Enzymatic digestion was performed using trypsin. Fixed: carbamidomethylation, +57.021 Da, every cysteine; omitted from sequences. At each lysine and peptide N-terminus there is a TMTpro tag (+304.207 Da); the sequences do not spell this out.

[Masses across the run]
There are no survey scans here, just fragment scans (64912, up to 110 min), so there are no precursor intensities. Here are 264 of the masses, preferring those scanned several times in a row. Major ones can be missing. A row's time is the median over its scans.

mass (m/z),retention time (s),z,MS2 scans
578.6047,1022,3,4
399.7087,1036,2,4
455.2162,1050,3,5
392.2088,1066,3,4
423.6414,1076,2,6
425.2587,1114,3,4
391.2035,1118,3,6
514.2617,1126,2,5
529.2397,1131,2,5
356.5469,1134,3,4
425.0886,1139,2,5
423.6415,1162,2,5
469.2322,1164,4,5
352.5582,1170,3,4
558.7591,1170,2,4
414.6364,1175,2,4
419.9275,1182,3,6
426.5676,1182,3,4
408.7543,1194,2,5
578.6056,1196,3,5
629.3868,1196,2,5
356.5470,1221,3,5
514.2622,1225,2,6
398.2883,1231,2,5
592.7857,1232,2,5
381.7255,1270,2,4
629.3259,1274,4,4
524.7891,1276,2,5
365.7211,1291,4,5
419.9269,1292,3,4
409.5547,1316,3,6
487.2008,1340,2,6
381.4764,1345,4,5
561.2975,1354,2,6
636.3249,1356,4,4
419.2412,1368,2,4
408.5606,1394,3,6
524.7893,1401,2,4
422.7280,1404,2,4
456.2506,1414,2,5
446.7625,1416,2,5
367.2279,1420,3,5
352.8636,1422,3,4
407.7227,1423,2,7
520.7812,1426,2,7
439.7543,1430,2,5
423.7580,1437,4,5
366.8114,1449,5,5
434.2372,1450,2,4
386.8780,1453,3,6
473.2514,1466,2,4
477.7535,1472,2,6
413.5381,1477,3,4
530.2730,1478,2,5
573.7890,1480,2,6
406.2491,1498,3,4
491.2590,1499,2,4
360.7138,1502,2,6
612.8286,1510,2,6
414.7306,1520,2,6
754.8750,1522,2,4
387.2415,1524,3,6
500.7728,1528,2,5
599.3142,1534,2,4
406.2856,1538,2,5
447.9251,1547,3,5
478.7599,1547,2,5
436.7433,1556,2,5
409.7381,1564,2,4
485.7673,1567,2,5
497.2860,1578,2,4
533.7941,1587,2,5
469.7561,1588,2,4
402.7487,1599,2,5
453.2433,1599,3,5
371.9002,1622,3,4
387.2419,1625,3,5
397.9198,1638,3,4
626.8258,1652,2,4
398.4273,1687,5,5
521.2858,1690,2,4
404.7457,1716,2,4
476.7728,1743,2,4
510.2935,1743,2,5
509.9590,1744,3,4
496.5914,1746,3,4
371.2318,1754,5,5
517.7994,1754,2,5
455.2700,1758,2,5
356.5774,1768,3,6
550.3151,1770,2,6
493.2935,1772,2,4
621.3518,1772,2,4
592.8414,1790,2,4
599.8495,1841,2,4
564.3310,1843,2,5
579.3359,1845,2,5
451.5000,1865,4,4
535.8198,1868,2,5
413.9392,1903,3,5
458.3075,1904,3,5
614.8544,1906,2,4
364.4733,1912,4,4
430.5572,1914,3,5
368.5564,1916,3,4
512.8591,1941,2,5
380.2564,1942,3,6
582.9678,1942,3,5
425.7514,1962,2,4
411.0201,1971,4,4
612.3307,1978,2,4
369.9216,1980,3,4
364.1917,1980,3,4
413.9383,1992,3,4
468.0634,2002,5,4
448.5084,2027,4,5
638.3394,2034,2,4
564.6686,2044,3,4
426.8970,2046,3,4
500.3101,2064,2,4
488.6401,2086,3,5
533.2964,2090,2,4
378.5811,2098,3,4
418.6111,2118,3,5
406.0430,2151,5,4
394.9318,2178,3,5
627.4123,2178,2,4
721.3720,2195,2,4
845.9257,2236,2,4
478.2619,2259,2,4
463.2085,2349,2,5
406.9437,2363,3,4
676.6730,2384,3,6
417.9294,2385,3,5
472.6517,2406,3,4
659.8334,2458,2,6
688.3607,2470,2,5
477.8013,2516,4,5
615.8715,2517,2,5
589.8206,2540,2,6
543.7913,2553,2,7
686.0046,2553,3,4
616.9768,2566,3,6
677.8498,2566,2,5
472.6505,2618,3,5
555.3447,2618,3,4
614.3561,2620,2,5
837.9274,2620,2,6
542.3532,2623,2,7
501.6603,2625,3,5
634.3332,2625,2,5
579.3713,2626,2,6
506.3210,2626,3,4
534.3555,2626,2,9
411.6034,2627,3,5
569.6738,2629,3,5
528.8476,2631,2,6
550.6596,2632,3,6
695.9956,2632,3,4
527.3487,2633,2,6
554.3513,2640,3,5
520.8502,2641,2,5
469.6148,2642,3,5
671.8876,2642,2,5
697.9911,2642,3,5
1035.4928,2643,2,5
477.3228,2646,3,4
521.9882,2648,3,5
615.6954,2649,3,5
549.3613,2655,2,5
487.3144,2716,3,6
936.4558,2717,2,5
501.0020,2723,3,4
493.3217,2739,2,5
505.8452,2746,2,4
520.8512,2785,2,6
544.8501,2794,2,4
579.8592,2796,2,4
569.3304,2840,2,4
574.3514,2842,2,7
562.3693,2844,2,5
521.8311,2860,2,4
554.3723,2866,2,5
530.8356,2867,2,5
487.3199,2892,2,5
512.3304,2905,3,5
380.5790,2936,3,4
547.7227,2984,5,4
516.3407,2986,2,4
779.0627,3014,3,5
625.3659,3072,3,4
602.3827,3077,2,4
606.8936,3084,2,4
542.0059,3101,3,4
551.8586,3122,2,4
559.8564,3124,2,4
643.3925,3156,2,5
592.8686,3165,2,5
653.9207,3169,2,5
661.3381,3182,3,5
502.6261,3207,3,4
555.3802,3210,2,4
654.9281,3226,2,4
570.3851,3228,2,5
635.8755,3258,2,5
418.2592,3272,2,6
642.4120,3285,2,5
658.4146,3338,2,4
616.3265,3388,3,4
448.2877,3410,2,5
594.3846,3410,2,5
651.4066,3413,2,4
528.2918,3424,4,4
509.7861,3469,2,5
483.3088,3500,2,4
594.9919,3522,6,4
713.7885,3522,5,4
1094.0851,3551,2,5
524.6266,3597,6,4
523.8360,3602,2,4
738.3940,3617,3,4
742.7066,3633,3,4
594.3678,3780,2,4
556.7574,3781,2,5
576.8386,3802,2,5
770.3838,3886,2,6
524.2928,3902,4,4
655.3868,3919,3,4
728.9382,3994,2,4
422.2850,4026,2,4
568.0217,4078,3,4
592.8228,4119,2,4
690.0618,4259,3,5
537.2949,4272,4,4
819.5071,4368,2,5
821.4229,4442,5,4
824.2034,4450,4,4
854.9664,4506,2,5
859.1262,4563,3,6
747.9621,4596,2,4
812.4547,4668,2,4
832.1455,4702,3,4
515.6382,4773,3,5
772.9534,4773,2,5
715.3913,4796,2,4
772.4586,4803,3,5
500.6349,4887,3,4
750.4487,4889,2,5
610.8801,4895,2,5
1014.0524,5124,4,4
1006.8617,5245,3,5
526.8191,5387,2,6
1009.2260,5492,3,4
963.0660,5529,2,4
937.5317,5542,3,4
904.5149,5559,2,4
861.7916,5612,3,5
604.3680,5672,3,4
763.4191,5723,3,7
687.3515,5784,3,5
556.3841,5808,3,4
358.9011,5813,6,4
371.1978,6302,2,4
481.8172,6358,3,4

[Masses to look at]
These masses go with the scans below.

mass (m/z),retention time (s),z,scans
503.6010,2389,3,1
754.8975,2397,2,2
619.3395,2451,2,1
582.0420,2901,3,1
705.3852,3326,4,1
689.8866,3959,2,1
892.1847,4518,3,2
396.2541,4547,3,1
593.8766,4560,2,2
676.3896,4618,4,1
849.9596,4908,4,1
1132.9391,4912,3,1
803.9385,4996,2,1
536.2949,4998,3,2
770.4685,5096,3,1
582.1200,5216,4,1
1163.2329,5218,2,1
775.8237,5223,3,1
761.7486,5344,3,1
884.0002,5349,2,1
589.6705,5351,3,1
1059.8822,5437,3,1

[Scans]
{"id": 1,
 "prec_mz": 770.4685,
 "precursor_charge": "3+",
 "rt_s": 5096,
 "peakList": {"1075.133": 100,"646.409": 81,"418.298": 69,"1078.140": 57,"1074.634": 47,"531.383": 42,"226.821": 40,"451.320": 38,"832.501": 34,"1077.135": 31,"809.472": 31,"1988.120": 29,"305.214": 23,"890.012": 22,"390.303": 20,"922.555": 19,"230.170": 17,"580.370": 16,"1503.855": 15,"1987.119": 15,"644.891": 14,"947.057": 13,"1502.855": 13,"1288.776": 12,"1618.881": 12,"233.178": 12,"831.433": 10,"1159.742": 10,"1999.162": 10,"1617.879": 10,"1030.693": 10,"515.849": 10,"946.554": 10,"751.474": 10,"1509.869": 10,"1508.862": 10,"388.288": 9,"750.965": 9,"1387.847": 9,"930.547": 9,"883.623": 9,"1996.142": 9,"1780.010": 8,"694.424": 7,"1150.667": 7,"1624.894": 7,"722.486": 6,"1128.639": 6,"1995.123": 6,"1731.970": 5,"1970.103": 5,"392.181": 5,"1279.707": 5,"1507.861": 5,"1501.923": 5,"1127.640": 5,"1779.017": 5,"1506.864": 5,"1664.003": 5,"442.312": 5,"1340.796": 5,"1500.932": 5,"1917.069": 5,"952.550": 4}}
Interpreted peaks: 451.320 = y1, 883.623 = y2, 442.312 = y2++, 1030.693 = y3, 515.849 = y3++, 1159.742 = y4, 580.370 = y4++, 1288.776 = y5, 644.891 = y5++, 1387.847 = y6, 694.424 = y6++, 1500.932 = y7, 750.965 = y7++, 1664.003 = y8, 832.501 = y8++, 1779.017 = y9, 890.012 = y9++, 946.554 = y10++, 418.298 = b1, 531.383 = b2, 646.409 = b3, 809.472 = b4, 922.555 = b5, 1150.667 = b7, 1279.707 = b8, 390.303 = a1, 392.181 = int(IN(deam)Y), 305.214 = intact tag, 947.057 = y10++ iso1, 1501.923 = y7 iso1, 1780.010 = y9 iso1
Likeliest peptide: LIN(deam)YLVEEFKK, probability 0.99

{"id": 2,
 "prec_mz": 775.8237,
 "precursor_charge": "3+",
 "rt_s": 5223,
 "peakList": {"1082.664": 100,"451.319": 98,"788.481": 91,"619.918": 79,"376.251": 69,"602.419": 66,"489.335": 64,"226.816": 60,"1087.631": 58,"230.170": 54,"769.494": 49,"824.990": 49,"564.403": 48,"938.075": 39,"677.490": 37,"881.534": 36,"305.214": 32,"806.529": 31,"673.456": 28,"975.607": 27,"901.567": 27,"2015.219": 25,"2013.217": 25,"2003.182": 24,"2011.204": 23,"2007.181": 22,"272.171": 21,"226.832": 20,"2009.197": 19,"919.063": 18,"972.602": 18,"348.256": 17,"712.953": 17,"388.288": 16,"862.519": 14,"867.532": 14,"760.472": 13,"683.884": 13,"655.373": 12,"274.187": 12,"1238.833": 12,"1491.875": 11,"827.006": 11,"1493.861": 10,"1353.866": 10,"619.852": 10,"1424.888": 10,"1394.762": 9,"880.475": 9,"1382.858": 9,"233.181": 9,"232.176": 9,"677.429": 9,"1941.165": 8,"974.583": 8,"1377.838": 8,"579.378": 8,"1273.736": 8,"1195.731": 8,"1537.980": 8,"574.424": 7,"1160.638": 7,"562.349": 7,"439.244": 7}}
Interpreted peaks: 451.319 = y1, 564.403 = y2, 677.490 = y3, 806.529 = y4, 1238.833 = y5, 619.918 = y5++, 1353.866 = y6, 677.429 = y6++, 1424.888 = y7, 712.953 = y7++, 1537.980 = y8, 769.494 = y8++, 827.006 = y9++, 862.519 = y10++, 919.063 = y11++, 975.607 = y12++, 376.251 = b1, 489.335 = b2, 602.419 = b3, 673.456 = b4, 788.481 = b5, 901.567 = b6, 972.602 = b7, 1087.631 = b8, 760.472 = b9++, 824.990 = b10++, 881.534 = b11++, 938.075 = b12++, 348.256 = a1, 574.424 = a3, 562.349 = int(KE), 305.214 = intact tag
Likeliest peptide: ALLADIADKELLK, probability 0.99

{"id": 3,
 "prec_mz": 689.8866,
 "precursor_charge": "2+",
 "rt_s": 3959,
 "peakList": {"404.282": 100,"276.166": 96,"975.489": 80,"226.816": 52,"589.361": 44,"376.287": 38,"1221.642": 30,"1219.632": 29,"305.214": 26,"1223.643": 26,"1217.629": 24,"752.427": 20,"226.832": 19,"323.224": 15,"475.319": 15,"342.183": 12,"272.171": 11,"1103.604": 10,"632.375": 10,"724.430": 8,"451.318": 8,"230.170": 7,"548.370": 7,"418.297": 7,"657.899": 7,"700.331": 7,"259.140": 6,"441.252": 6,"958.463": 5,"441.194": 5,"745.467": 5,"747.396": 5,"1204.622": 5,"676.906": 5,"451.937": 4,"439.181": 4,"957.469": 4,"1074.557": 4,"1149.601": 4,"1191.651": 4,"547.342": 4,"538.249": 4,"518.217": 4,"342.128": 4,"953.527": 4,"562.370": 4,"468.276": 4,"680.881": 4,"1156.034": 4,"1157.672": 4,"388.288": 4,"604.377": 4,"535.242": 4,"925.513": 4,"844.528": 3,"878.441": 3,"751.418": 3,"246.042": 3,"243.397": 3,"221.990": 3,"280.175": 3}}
Interpreted peaks: 276.166 = y2, 535.242 = y5, 747.396 = y7, 878.441 = y8, 975.489 = y9, 404.282 = b1, 632.375 = b3, 745.467 = b4, 844.528 = b5, 1103.604 = b8, 259.140 = y2-NH3, 518.217 = y5-NH3, 957.469 = y9-H2O, 958.463 = y9-NH3, 376.287 = a1, 604.377 = a3, 680.881 = prec-H2O++, 342.183 = int(PML), 441.252 = int(PMLV), 305.214 = intact tag
Likeliest peptide: VPMLVSGDTR, probability 0.99

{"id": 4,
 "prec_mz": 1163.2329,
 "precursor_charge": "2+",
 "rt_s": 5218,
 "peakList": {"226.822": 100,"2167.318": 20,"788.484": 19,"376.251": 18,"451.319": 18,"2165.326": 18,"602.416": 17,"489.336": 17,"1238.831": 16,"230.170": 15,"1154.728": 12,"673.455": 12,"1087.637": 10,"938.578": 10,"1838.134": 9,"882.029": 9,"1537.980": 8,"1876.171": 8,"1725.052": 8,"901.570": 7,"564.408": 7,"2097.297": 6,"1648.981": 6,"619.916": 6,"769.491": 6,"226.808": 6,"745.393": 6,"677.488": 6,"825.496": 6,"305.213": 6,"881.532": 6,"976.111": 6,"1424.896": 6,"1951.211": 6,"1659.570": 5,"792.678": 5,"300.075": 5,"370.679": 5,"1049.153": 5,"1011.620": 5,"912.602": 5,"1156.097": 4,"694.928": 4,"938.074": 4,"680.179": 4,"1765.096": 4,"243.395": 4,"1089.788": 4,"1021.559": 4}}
The same neutral mass as scan 2, in a different charge state and at about the same time. Recurring here: scan 2's b12++, y1, y2, y3, y5, y7, y8 and y8++.
Interpreted peaks: 451.319 = y1, 564.408 = y2, 677.488 = y3, 1238.831 = y5, 1424.896 = y7, 1537.980 = y8, 769.491 = y8++, 376.251 = b1, 489.336 = b2, 602.416 = b3, 673.455 = b4, 788.484 = b5, 901.570 = b6, 1087.637 = b8, 1648.981 = b10, 881.532 = b11++, 938.074 = b12++, 1154.728 = prec-NH3++, 305.213 = intact tag, 882.029 = b11++ iso1, 938.578 = b12++ iso1
Likeliest peptide: ALLADIADKELLK, probability 0.99

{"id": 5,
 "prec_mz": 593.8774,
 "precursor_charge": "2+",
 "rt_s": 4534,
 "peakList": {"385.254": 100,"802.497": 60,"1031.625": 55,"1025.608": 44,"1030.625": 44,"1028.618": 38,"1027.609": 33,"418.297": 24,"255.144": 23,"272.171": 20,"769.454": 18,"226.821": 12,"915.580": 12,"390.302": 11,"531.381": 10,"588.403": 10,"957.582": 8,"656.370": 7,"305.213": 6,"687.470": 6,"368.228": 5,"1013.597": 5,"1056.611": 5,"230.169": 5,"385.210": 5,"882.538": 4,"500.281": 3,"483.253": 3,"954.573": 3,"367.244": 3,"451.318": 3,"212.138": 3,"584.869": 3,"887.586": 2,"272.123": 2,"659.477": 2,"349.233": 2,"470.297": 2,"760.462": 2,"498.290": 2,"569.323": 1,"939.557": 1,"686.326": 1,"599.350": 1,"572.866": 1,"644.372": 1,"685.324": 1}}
Interpreted peaks: 272.171 = y2, 385.254 = y3, 500.281 = y4, 599.350 = y5, 656.370 = y6, 769.454 = y7, 418.297 = b1, 531.381 = b2, 588.403 = b3, 687.470 = b4, 802.497 = b5, 915.580 = b6, 255.144 = y2-NH3, 367.244 = y3-H2O, 368.228 = y3-NH3, 483.253 = y4-NH3, 390.302 = a1, 659.477 = a4, 887.586 = a6, 584.869 = prec-H2O++, 272.123 = int(GVD), 305.213 = intact tag
Likeliest peptide: ILGVDLPR, probability 0.80 or LLGVDLPR, probability 0.15

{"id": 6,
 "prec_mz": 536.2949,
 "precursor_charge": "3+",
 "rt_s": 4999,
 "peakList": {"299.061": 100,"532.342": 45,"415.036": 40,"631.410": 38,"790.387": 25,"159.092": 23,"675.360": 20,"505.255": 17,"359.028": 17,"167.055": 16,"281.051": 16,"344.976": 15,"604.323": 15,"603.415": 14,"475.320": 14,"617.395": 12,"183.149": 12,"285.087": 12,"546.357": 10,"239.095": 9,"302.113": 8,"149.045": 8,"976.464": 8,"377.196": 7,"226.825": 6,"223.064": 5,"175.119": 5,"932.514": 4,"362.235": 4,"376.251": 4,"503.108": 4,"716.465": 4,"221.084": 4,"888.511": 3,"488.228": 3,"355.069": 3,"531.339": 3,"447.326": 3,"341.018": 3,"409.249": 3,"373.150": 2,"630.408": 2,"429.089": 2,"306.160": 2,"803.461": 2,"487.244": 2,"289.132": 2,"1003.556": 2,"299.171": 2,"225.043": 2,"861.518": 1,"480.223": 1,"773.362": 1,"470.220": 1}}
Interpreted peaks: 175.119 = y1, 306.160 = y2, 377.196 = y3, 505.255 = y4, 604.323 = y5, 675.360 = y6, 790.387 = y7, 976.464 = y8, 362.235 = b1, 475.320 = b2, 532.342 = b3, 631.410 = b4, 932.514 = b6, 1003.556 = b7, 289.132 = y2-NH3, 487.244 = y4-H2O, 488.228 = y4-NH3, 773.362 = y7-NH3, 480.223 = y8-NH3++, 447.326 = a2, 603.415 = a4, 299.171 = int(AVQ), 302.113 = int(WD), 373.150 = int(WDA), 159.092 = immonium W
Likeliest peptide: GLGVWDAVQAMR, probability 0.99

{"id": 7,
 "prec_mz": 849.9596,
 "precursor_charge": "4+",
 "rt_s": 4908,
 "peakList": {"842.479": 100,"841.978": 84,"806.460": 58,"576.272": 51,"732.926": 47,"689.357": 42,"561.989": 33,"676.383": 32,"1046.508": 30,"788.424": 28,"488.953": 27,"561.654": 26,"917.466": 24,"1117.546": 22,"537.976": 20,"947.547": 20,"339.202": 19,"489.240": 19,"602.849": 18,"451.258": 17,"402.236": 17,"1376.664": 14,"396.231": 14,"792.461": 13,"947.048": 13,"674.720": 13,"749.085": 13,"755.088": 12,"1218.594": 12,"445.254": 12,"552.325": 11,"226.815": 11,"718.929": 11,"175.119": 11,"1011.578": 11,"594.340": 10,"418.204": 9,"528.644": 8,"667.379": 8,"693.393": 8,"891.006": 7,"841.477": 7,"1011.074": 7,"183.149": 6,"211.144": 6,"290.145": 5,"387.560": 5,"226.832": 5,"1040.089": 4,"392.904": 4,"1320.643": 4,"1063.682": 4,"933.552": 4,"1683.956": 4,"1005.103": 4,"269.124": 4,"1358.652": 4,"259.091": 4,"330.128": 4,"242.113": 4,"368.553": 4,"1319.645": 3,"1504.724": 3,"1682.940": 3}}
Interpreted peaks: 175.119 = y1, 290.145 = y2, 418.204 = y3, 489.240 = y4, 576.272 = y5, 689.357 = y6, 788.424 = y7, 917.466 = y8, 1046.508 = y9, 1117.546 = y10, 1218.594 = y11, 1319.645 = y12, 1376.664 = y13, 1504.724 = y14, 552.325 = b4++, 368.553 = b4+++, 602.849 = b5++, 402.236 = b5+++, 676.383 = b6++, 451.258 = b6+++, 732.926 = b7++, 488.953 = b7+++, 806.460 = b8++, 537.976 = b8+++, 1682.940 = b9, 841.978 = b9++, 561.654 = b9+++, 947.048 = b11++, 1011.074 = b12++, 693.393 = b13+++, 1358.652 = y13-H2O, 594.340 = b5-NH3++, 667.379 = b6-H2O++, 183.149 = int(PL-CO), 211.144 = int(PL), 259.091 = int(EE), 330.128 = int(AEE), 339.202 = int(PLQ), 561.989 = b9+++ iso1, 842.479 = b9++ iso1, 947.547 = b11++ iso1, 1011.578 = b12++ iso1, 1320.643 = y12 iso1, 1683.956 = b9 iso1
Likeliest peptide: DKNHTFLFAPLQGTTAEEVLSAQDR, probability 0.99

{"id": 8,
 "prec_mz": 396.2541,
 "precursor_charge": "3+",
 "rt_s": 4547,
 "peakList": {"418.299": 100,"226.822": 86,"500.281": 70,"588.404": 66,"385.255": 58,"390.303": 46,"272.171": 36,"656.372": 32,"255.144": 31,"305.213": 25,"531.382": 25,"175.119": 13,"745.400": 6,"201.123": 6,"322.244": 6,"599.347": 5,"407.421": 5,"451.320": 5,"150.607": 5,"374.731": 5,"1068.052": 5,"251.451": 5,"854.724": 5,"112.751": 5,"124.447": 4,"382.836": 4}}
Interpreted peaks: 175.119 = y1, 272.171 = y2, 385.255 = y3, 500.281 = y4, 599.347 = y5, 656.372 = y6, 418.299 = b1, 531.382 = b2, 588.404 = b3, 255.144 = y2-NH3, 390.303 = a1, 305.213 = intact tag
Likeliest peptide: ILGVDLPR, probability 0.80 or LLGVDLPR, probability 0.15

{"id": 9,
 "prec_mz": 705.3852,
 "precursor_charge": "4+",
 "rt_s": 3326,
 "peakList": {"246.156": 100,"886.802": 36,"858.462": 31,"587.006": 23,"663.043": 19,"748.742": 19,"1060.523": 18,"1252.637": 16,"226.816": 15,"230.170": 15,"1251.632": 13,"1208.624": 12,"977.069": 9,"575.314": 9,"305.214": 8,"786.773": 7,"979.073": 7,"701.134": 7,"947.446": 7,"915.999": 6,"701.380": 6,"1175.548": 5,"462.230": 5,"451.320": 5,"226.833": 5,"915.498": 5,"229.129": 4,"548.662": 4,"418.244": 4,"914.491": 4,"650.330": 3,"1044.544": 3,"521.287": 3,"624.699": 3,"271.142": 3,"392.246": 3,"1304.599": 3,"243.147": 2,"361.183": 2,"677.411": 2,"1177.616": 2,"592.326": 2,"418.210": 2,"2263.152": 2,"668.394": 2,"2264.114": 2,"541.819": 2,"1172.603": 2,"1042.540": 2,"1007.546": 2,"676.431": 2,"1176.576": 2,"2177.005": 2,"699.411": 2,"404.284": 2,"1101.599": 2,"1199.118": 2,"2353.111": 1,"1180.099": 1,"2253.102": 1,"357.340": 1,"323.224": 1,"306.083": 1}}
Interpreted peaks: 246.156 = y2, 361.183 = y3, 462.230 = y4, 575.314 = y5, 947.446 = y8, 1060.523 = y9, 1175.548 = y10, 1304.599 = y11, 392.246 = b1, 521.287 = b2, 650.330 = b3, 541.819 = b4++, 548.662 = b6+++, 587.006 = b7+++, 624.699 = b8+++, 663.043 = b9+++, 748.742 = b11+++, 858.462 = b14+++, 229.129 = y2-NH3, 701.134 = prec-NH3++++, 305.214 = intact tag, 701.380 = prec-NH3++++ iso1
Likeliest peptide: SEEKKEDIDQEITN(deam)AR, probability 0.99

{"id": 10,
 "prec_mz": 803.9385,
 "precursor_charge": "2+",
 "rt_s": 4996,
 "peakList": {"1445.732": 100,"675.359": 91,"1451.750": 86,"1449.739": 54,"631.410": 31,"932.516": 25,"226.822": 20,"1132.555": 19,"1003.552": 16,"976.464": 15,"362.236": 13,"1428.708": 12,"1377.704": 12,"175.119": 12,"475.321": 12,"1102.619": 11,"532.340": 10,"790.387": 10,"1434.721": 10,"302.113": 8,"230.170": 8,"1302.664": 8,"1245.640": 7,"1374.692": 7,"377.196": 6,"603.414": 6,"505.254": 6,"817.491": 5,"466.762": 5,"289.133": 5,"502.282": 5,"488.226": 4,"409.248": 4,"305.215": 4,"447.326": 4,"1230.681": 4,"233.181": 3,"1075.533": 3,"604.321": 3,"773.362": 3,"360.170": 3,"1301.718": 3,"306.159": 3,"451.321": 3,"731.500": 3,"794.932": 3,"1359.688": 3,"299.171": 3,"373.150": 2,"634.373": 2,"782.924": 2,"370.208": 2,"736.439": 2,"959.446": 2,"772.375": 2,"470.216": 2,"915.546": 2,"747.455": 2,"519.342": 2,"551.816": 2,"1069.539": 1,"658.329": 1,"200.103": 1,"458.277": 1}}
Same neutral mass as scan 6, in a different charge state and at about the same time. Shared peaks include that scan's y1, y2, y3, y4, y5, y6, y7 and y8.
Interpreted peaks: 175.119 = y1, 306.159 = y2, 377.196 = y3, 505.254 = y4, 604.321 = y5, 675.359 = y6, 790.387 = y7, 976.464 = y8, 1075.533 = y9, 1132.555 = y10, 1245.640 = y11, 362.236 = b1, 475.321 = b2, 532.340 = b3, 631.410 = b4, 817.491 = b5, 932.516 = b6, 1003.552 = b7, 1102.619 = b8, 1230.681 = b9, 1301.718 = b10, 289.133 = y2-NH3, 360.170 = y3-NH3, 488.226 = y4-NH3, 658.329 = y6-NH3, 772.375 = y7-H2O, 773.362 = y7-NH3, 959.446 = y8-NH3, 447.326 = a2, 603.414 = a4, 794.932 = prec-H2O++, 200.103 = int(QA), 299.171 = int(AVQ), 302.113 = int(WD), 370.208 = int(AVQA), 373.150 = int(WDA), 305.215 = intact tag
Likeliest peptide: GLGVWDAVQAMR, probability 0.99

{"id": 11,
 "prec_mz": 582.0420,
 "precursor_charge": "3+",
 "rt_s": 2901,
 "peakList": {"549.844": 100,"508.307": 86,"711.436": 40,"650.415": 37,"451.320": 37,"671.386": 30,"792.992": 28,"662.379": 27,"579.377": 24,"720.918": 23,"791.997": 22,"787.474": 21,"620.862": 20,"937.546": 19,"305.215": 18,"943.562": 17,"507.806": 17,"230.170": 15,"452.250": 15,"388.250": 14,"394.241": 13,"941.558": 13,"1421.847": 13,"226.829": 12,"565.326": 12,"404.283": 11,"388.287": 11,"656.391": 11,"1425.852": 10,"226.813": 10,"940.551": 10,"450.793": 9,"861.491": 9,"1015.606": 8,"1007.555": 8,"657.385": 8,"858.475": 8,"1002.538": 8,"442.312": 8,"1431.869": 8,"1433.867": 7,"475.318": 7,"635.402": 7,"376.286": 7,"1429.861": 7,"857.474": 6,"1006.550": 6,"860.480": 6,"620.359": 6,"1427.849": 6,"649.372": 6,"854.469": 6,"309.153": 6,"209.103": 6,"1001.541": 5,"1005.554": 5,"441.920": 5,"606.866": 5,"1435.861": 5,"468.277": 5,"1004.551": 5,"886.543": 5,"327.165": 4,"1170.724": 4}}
Interpreted peaks: 451.320 = y1, 442.312 = y2++, 1170.724 = y5, 635.402 = y6++, 404.283 = b1, 475.318 = b2, 861.491 = b6, 376.286 = a1, 305.215 = intact tag
Likeliest peptide: VAVATDKK, probability 0.65
Apparently also in the isolation window: YKDPQTVVHAQK (4+), giving 579.377 = y2, 650.415 = y3, 787.474 = y4, 886.543 = y5, 1015.606 = b3

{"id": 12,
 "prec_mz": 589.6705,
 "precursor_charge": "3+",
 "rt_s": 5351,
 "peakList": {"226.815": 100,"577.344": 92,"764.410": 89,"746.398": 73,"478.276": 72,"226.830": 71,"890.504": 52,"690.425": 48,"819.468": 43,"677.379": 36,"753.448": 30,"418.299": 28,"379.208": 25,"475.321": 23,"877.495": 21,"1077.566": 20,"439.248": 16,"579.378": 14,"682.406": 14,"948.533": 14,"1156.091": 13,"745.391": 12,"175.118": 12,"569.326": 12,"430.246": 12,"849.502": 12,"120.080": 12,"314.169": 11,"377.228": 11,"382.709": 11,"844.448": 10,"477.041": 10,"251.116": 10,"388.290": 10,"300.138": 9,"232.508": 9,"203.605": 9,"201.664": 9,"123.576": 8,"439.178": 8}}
Interpreted peaks: 175.118 = y1, 379.208 = y3, 478.276 = y4, 577.344 = y5, 690.425 = y6, 819.468 = y7, 890.504 = y8, 418.299 = b1, 475.321 = b2, 677.379 = b4, 764.410 = b5, 877.495 = b6, 948.533 = b7, 1077.566 = b8, 746.398 = b5-H2O, 849.502 = a6, 314.169 = int(LAE), 120.080 = immonium F
Likeliest peptide: LGSN(deam)SLAELVVFGR, probability 0.98

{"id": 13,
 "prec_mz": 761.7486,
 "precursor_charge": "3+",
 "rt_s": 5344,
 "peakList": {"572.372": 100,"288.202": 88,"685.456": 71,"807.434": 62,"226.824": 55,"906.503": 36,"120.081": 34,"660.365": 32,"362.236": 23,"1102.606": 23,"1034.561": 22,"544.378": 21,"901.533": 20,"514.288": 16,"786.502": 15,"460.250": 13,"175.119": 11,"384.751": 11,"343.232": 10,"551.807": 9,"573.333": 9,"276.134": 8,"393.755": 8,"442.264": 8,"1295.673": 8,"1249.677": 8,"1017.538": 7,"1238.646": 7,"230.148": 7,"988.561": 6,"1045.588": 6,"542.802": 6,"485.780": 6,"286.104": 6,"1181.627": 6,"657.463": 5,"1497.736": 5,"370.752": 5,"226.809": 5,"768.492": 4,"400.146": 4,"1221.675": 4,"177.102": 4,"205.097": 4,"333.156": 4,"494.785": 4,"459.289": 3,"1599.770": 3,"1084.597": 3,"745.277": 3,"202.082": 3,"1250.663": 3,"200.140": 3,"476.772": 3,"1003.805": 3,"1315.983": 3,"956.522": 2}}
Interpreted peaks: 175.119 = y1, 288.202 = y2, 460.250 = y4, 573.333 = y5, 660.365 = y6, 807.434 = y7, 906.503 = y8, 1034.561 = y9, 1181.627 = y10, 1238.646 = y11, 1295.673 = y12, 1497.736 = y14, 362.236 = b1, 459.289 = b2, 572.372 = b3, 685.456 = b4, 786.502 = b5, 901.533 = b6, 988.561 = b7, 1045.588 = b8, 1102.606 = b9, 1249.677 = b10, 1017.538 = y9-NH3, 768.492 = b5-H2O, 1084.597 = b9-H2O, 544.378 = a3, 657.463 = a4, 1221.675 = a10, 177.102 = int(GF-CO), 202.082 = int(SGG), 205.097 = int(GF), 276.134 = int(FQ), 333.156 = int(GFQ), 120.081 = immonium F
Likeliest peptide: GPILTDSGGFQVFSLGDIR, probability 0.99

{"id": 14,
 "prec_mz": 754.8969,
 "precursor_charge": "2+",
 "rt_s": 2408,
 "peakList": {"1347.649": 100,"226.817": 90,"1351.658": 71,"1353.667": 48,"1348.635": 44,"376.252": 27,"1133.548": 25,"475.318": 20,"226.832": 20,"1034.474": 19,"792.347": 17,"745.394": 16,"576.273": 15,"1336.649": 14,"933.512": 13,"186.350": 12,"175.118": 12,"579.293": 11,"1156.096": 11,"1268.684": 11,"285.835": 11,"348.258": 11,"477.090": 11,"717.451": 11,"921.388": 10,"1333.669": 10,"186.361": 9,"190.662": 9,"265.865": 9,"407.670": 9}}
Interpreted peaks: 175.118 = y1, 576.273 = y5, 792.347 = y7, 921.388 = y8, 1034.474 = y9, 1133.548 = y10, 376.252 = b1, 475.318 = b2, 717.451 = b4, 933.512 = b6, 348.258 = a1
Likeliest peptide: AVIESENSAER, probability 0.99

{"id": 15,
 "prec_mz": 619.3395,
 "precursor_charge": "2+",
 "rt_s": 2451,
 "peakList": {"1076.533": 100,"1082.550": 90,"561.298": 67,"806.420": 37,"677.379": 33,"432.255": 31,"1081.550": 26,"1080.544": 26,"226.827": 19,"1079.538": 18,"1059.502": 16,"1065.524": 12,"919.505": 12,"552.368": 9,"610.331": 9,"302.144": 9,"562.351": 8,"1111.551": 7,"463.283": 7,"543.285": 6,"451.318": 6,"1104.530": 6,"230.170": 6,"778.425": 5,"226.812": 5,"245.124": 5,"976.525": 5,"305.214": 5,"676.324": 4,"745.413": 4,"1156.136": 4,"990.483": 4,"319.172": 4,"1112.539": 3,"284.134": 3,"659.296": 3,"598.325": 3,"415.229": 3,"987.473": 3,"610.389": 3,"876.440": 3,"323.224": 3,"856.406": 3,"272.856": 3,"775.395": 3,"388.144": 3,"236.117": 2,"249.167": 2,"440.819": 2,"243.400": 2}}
Interpreted peaks: 319.172 = y3, 432.255 = y4, 561.298 = y5, 676.324 = y6, 775.395 = y7, 876.440 = y8, 463.283 = b2, 562.351 = b3, 677.379 = b4, 806.420 = b5, 919.505 = b6, 976.525 = b7, 245.124 = y2-NH3, 302.144 = y3-NH3, 415.229 = y4-NH3, 543.285 = y5-H2O, 659.296 = y6-NH3, 778.425 = a5, 610.331 = prec-H2O++, 305.214 = intact tag
Likeliest peptide: GTVDELGSR, probability 0.99

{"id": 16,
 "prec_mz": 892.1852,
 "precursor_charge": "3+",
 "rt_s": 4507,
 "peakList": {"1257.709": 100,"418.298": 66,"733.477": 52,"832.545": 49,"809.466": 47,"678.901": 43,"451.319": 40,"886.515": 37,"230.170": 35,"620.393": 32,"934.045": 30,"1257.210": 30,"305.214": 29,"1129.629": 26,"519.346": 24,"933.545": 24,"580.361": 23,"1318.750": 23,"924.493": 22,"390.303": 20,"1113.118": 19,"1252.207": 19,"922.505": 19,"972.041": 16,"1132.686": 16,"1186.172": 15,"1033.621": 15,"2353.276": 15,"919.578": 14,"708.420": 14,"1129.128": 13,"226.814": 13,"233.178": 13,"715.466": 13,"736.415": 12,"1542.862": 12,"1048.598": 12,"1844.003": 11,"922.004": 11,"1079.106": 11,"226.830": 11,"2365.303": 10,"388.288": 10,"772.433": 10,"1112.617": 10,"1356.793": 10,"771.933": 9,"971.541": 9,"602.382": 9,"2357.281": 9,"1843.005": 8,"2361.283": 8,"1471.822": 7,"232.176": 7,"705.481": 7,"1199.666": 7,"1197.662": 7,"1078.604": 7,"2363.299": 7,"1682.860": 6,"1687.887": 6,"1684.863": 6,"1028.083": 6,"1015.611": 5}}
Interpreted peaks: 451.319 = y1, 580.361 = y2, 708.420 = y3, 809.466 = y4, 924.493 = y5, 1356.793 = y6, 678.901 = y6++, 1471.822 = y7, 736.415 = y7++, 1542.862 = y8, 771.933 = y8++, 1843.005 = y11, 922.004 = y11++, 971.541 = y12++, 1028.083 = y13++, 1078.604 = y14++, 1129.128 = y15++, 418.298 = b1, 519.346 = b2, 620.393 = b3, 733.477 = b4, 832.545 = b5, 919.578 = b6, 1033.621 = b7, 1132.686 = b8, 1318.750 = b10, 933.545 = b12++, 1112.617 = b15++, 602.382 = b3-H2O, 715.466 = b4-H2O, 1015.611 = b7-H2O, 390.303 = a1, 705.481 = a4, 886.515 = prec-NH3+++, 305.214 = intact tag, 772.433 = y8++ iso1, 922.505 = y11++ iso1, 934.045 = b12++ iso1, 972.041 = y12++ iso1, 1079.106 = y14++ iso1, 1113.118 = b15++ iso1, 1129.629 = y15++ iso1, 1844.003 = y11 iso1
Likeliest peptide: LTTLVSNVADKDTQEK, probability 0.99

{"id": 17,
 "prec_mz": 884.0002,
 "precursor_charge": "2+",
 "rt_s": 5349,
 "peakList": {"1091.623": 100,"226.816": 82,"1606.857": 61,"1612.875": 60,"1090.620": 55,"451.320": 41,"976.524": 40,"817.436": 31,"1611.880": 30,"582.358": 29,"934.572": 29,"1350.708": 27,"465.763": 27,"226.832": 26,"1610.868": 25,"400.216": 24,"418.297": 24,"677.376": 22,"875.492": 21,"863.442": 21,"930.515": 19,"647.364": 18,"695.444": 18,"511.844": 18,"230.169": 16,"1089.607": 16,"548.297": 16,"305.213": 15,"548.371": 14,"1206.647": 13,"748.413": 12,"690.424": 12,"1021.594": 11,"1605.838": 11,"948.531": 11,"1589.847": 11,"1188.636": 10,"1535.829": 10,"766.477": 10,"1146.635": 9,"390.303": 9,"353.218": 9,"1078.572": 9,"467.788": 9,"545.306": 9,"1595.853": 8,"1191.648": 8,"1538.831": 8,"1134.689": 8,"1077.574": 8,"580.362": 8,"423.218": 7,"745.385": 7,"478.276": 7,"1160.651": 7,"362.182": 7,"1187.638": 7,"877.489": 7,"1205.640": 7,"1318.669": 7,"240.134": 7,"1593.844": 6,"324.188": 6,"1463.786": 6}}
The same neutral mass as scan 12, at another charge and at about the same time. Recurring here: scan 12's b1, b4, b6, b7, b8, y4 and y6.
Interpreted peaks: 478.276 = y4, 690.424 = y6, 1090.620 = y10, 1205.640 = y11, 418.297 = b1, 677.376 = b4, 877.489 = b6, 948.531 = b7, 1077.574 = b8, 362.182 = y3-NH3, 1187.638 = y11-H2O, 1188.636 = y11-NH3, 930.515 = b7-H2O, 390.303 = a1, 875.492 = prec-NH3++, 305.213 = intact tag, 1078.572 = b8 iso1
Likeliest peptide: LGSN(deam)SLAELVVFGR, probability 0.99

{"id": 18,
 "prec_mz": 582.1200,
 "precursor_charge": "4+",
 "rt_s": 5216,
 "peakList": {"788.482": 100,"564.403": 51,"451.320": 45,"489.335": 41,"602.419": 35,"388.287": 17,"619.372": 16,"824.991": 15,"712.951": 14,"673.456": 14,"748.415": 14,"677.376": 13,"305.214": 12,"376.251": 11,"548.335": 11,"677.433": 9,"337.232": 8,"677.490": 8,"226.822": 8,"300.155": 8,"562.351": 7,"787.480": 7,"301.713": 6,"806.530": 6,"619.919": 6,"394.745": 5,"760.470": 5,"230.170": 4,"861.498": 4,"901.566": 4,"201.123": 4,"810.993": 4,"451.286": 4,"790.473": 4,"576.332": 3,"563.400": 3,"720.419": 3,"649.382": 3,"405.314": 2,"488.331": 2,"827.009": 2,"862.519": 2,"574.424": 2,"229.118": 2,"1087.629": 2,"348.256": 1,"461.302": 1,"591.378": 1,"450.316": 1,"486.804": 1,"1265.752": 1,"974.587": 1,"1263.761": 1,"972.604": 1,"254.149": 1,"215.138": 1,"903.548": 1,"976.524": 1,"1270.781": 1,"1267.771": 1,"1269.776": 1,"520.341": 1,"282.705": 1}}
The same neutral mass as scan 4, at another charge and at about the same time. The peaks in common include scan 4's b3, b4, b5, b6, b8, y1, y2 and y3.
Interpreted peaks: 451.320 = y1, 564.403 = y2, 282.705 = y2++, 677.490 = y3, 806.530 = y4, 619.919 = y5++, 677.433 = y6++, 712.951 = y7++, 827.009 = y9++, 862.519 = y10++, 376.251 = b1, 489.335 = b2, 602.419 = b3, 673.456 = b4, 788.482 = b5, 901.566 = b6, 972.604 = b7, 1087.629 = b8, 760.470 = b9++, 824.991 = b10++, 348.256 = a1, 574.424 = a3, 201.123 = int(DI-CO), 229.118 = int(DI), 300.155 = int(LAD), 520.341 = int(DK-CO), 548.335 = int(DK), 562.351 = int(KE), 619.372 = int(ADK), 677.376 = int(DKE), 748.415 = int(ADKE), 305.214 = intact tag
Likeliest peptide: ALLADIADKELLK, probability 0.99

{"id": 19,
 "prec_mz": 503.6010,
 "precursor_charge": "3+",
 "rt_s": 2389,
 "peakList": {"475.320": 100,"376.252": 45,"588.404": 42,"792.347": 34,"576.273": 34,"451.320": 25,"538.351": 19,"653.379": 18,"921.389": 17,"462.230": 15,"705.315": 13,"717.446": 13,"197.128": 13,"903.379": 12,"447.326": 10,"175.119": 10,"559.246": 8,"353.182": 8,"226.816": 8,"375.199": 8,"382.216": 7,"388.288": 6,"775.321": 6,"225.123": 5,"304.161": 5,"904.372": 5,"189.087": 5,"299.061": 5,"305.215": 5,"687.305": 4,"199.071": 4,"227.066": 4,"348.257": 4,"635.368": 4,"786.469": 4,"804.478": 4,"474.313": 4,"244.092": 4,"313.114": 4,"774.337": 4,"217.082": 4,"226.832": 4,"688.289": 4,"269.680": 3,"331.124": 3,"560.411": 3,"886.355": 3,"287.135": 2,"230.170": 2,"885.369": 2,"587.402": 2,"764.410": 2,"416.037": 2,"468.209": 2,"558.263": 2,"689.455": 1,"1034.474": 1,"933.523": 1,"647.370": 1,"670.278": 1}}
Same neutral mass as scan 14, in a different charge state and at about the same time. Recurring here: that scan's b2, b4, b6, y1, y5, y7, y8 and y9.
Interpreted peaks: 175.119 = y1, 304.161 = y2, 375.199 = y3, 462.230 = y4, 576.273 = y5, 705.315 = y6, 792.347 = y7, 921.389 = y8, 1034.474 = y9, 376.252 = b1, 475.320 = b2, 588.404 = b3, 717.446 = b4, 804.478 = b5, 933.523 = b6, 287.135 = y2-NH3, 558.263 = y5-H2O, 559.246 = y5-NH3, 687.305 = y6-H2O, 688.289 = y6-NH3, 774.337 = y7-H2O, 775.321 = y7-NH3, 903.379 = y8-H2O, 904.372 = y8-NH3, 786.469 = b5-H2O, 348.257 = a1, 447.326 = a2, 560.411 = a3, 689.455 = a4, 189.087 = int(ES-CO), 199.071 = int(ES-H2O), 217.082 = int(ES), 244.092 = int(EN), 313.114 = int(SEN-H2O), 331.124 = int(SEN), 305.215 = intact tag
Likeliest peptide: AVIESENSAER, probability 0.99

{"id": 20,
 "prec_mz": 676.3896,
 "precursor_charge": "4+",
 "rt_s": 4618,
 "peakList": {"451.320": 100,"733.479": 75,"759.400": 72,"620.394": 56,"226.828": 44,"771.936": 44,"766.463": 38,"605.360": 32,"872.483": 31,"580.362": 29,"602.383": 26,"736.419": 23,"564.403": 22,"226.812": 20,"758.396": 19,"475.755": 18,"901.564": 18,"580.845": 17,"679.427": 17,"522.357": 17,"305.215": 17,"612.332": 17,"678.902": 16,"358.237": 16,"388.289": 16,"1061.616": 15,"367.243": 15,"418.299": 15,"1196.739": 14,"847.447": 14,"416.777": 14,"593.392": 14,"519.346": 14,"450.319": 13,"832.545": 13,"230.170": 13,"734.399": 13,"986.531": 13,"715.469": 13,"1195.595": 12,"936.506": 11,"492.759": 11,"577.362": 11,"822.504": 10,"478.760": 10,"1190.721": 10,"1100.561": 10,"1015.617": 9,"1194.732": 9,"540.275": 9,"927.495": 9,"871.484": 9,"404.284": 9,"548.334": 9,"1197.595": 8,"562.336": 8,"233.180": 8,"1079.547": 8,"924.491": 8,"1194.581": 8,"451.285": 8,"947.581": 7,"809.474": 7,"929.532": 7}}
Relative to scan 16, this peptide measures about 28.00 Da heavier. Shared peaks include that scan's b5, y1, y2, y4, y5, y6++, y7++ and y8++. Moved by the same mass: that scan's b6 to 947.581, b7 to 1061.616.
Interpreted peaks: 451.320 = y1, 580.362 = y2, 809.474 = y4, 924.491 = y5, 678.902 = y6++, 736.419 = y7++, 771.936 = y8++, 418.299 = b1, 519.346 = b2, 620.394 = b3, 733.479 = b4, 832.545 = b5, 947.581 = b6, 1061.616 = b7, 927.495 = y11-NH3++, 602.383 = b3-H2O, 715.469 = b4-H2O, 734.399 = int(ADKD), 305.215 = intact tag
Likeliest peptide: LTTLVS(fo)NVADKDTQEK, probability 0.85

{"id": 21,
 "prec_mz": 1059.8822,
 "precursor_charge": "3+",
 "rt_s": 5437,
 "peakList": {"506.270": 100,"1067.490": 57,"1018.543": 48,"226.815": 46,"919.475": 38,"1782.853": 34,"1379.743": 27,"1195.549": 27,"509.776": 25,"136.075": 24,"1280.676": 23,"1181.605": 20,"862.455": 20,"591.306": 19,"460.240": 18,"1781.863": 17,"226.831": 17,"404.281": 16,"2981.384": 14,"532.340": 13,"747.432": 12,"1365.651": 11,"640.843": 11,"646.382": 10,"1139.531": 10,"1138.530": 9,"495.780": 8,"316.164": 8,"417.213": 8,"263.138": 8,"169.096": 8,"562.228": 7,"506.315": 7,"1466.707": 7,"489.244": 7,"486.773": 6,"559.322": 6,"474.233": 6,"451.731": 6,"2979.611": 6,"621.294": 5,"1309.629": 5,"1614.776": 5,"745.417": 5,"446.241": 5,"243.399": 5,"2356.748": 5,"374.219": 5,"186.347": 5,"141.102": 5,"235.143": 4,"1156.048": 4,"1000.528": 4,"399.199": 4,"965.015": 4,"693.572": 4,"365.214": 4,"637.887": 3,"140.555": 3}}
Interpreted peaks: -
Likeliest peptide: no reliable match

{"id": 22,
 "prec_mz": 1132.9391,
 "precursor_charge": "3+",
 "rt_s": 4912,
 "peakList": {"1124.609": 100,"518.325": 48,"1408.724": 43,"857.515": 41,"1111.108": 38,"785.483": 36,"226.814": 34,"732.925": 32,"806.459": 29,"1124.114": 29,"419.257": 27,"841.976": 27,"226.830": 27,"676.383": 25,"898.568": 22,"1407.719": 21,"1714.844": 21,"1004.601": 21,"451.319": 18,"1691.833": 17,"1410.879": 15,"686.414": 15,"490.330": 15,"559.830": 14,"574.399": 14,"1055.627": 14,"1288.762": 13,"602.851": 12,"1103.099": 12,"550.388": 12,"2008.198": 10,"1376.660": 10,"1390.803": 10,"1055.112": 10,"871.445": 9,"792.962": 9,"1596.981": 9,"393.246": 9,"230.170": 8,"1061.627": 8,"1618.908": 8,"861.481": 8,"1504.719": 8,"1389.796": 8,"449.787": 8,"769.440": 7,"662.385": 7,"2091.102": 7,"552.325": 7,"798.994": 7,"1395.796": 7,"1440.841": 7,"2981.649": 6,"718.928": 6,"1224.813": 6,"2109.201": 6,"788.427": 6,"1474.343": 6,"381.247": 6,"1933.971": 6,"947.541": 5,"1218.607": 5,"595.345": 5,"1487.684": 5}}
The same neutral mass as scan 7, in a different charge state and at about the same time. The peaks in common include that scan's b5++, b6++, b7++, b8++, b9++, y7, y13 and y14.
Interpreted peaks: 788.427 = y7, 1376.660 = y13, 1504.719 = y14, 1714.844 = y16, 552.325 = b4++, 602.851 = b5++, 676.383 = b6++, 732.925 = b7++, 806.459 = b8++, 841.976 = b9++, 1487.684 = y14-NH3
Likeliest peptide: DKNHTFLFAPLQGTTAEEVLSAQDR, probability 0.90
Apparently also in the isolation window: NVPAVIYGAVTPTNVSVGEKEIVK (3+), giving 451.319 = y1, 518.325 = b2, 550.388 = y2, 686.414 = b4, 785.483 = b5, 898.568 = b6, 1061.627 = b7, 1224.813 = y5, 1288.762 = b10, 1389.796 = b11, 1410.879 = y7, 1596.981 = y9, 2008.198 = y13

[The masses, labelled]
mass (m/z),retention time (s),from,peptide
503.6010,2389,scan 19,AVIESENSAER
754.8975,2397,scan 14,AVIESENSAER
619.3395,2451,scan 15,GTVDELGSR
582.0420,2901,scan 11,VAVATDKK (uncertain)
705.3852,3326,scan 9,SEEKKEDIDQEITN(deam)AR
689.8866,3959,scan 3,VPMLVSGDTR
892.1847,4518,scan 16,LTTLVSNVADKDTQEK
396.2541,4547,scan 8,ILGVDLPR (I or L uncertain)
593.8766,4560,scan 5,ILGVDLPR (I or L uncertain)
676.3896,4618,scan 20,LTTLVS(fo)NVADKDTQEK
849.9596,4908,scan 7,DKNHTFLFAPLQGTTAEEVLSAQDR
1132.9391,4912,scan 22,DKNHTFLFAPLQGTTAEEVLSAQDR
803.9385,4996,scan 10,GLGVWDAVQAMR
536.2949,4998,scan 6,GLGVWDAVQAMR
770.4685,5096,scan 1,LIN(deam)YLVEEFKK
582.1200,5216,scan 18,ALLADIADKELLK
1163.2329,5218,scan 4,ALLADIADKELLK
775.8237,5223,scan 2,ALLADIADKELLK
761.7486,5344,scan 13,GPILTDSGGFQVFSLGDIR
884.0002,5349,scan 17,LGSN(deam)SLAELVVFGR
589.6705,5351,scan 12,LGSN(deam)SLAELVVFGR
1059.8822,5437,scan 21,unknown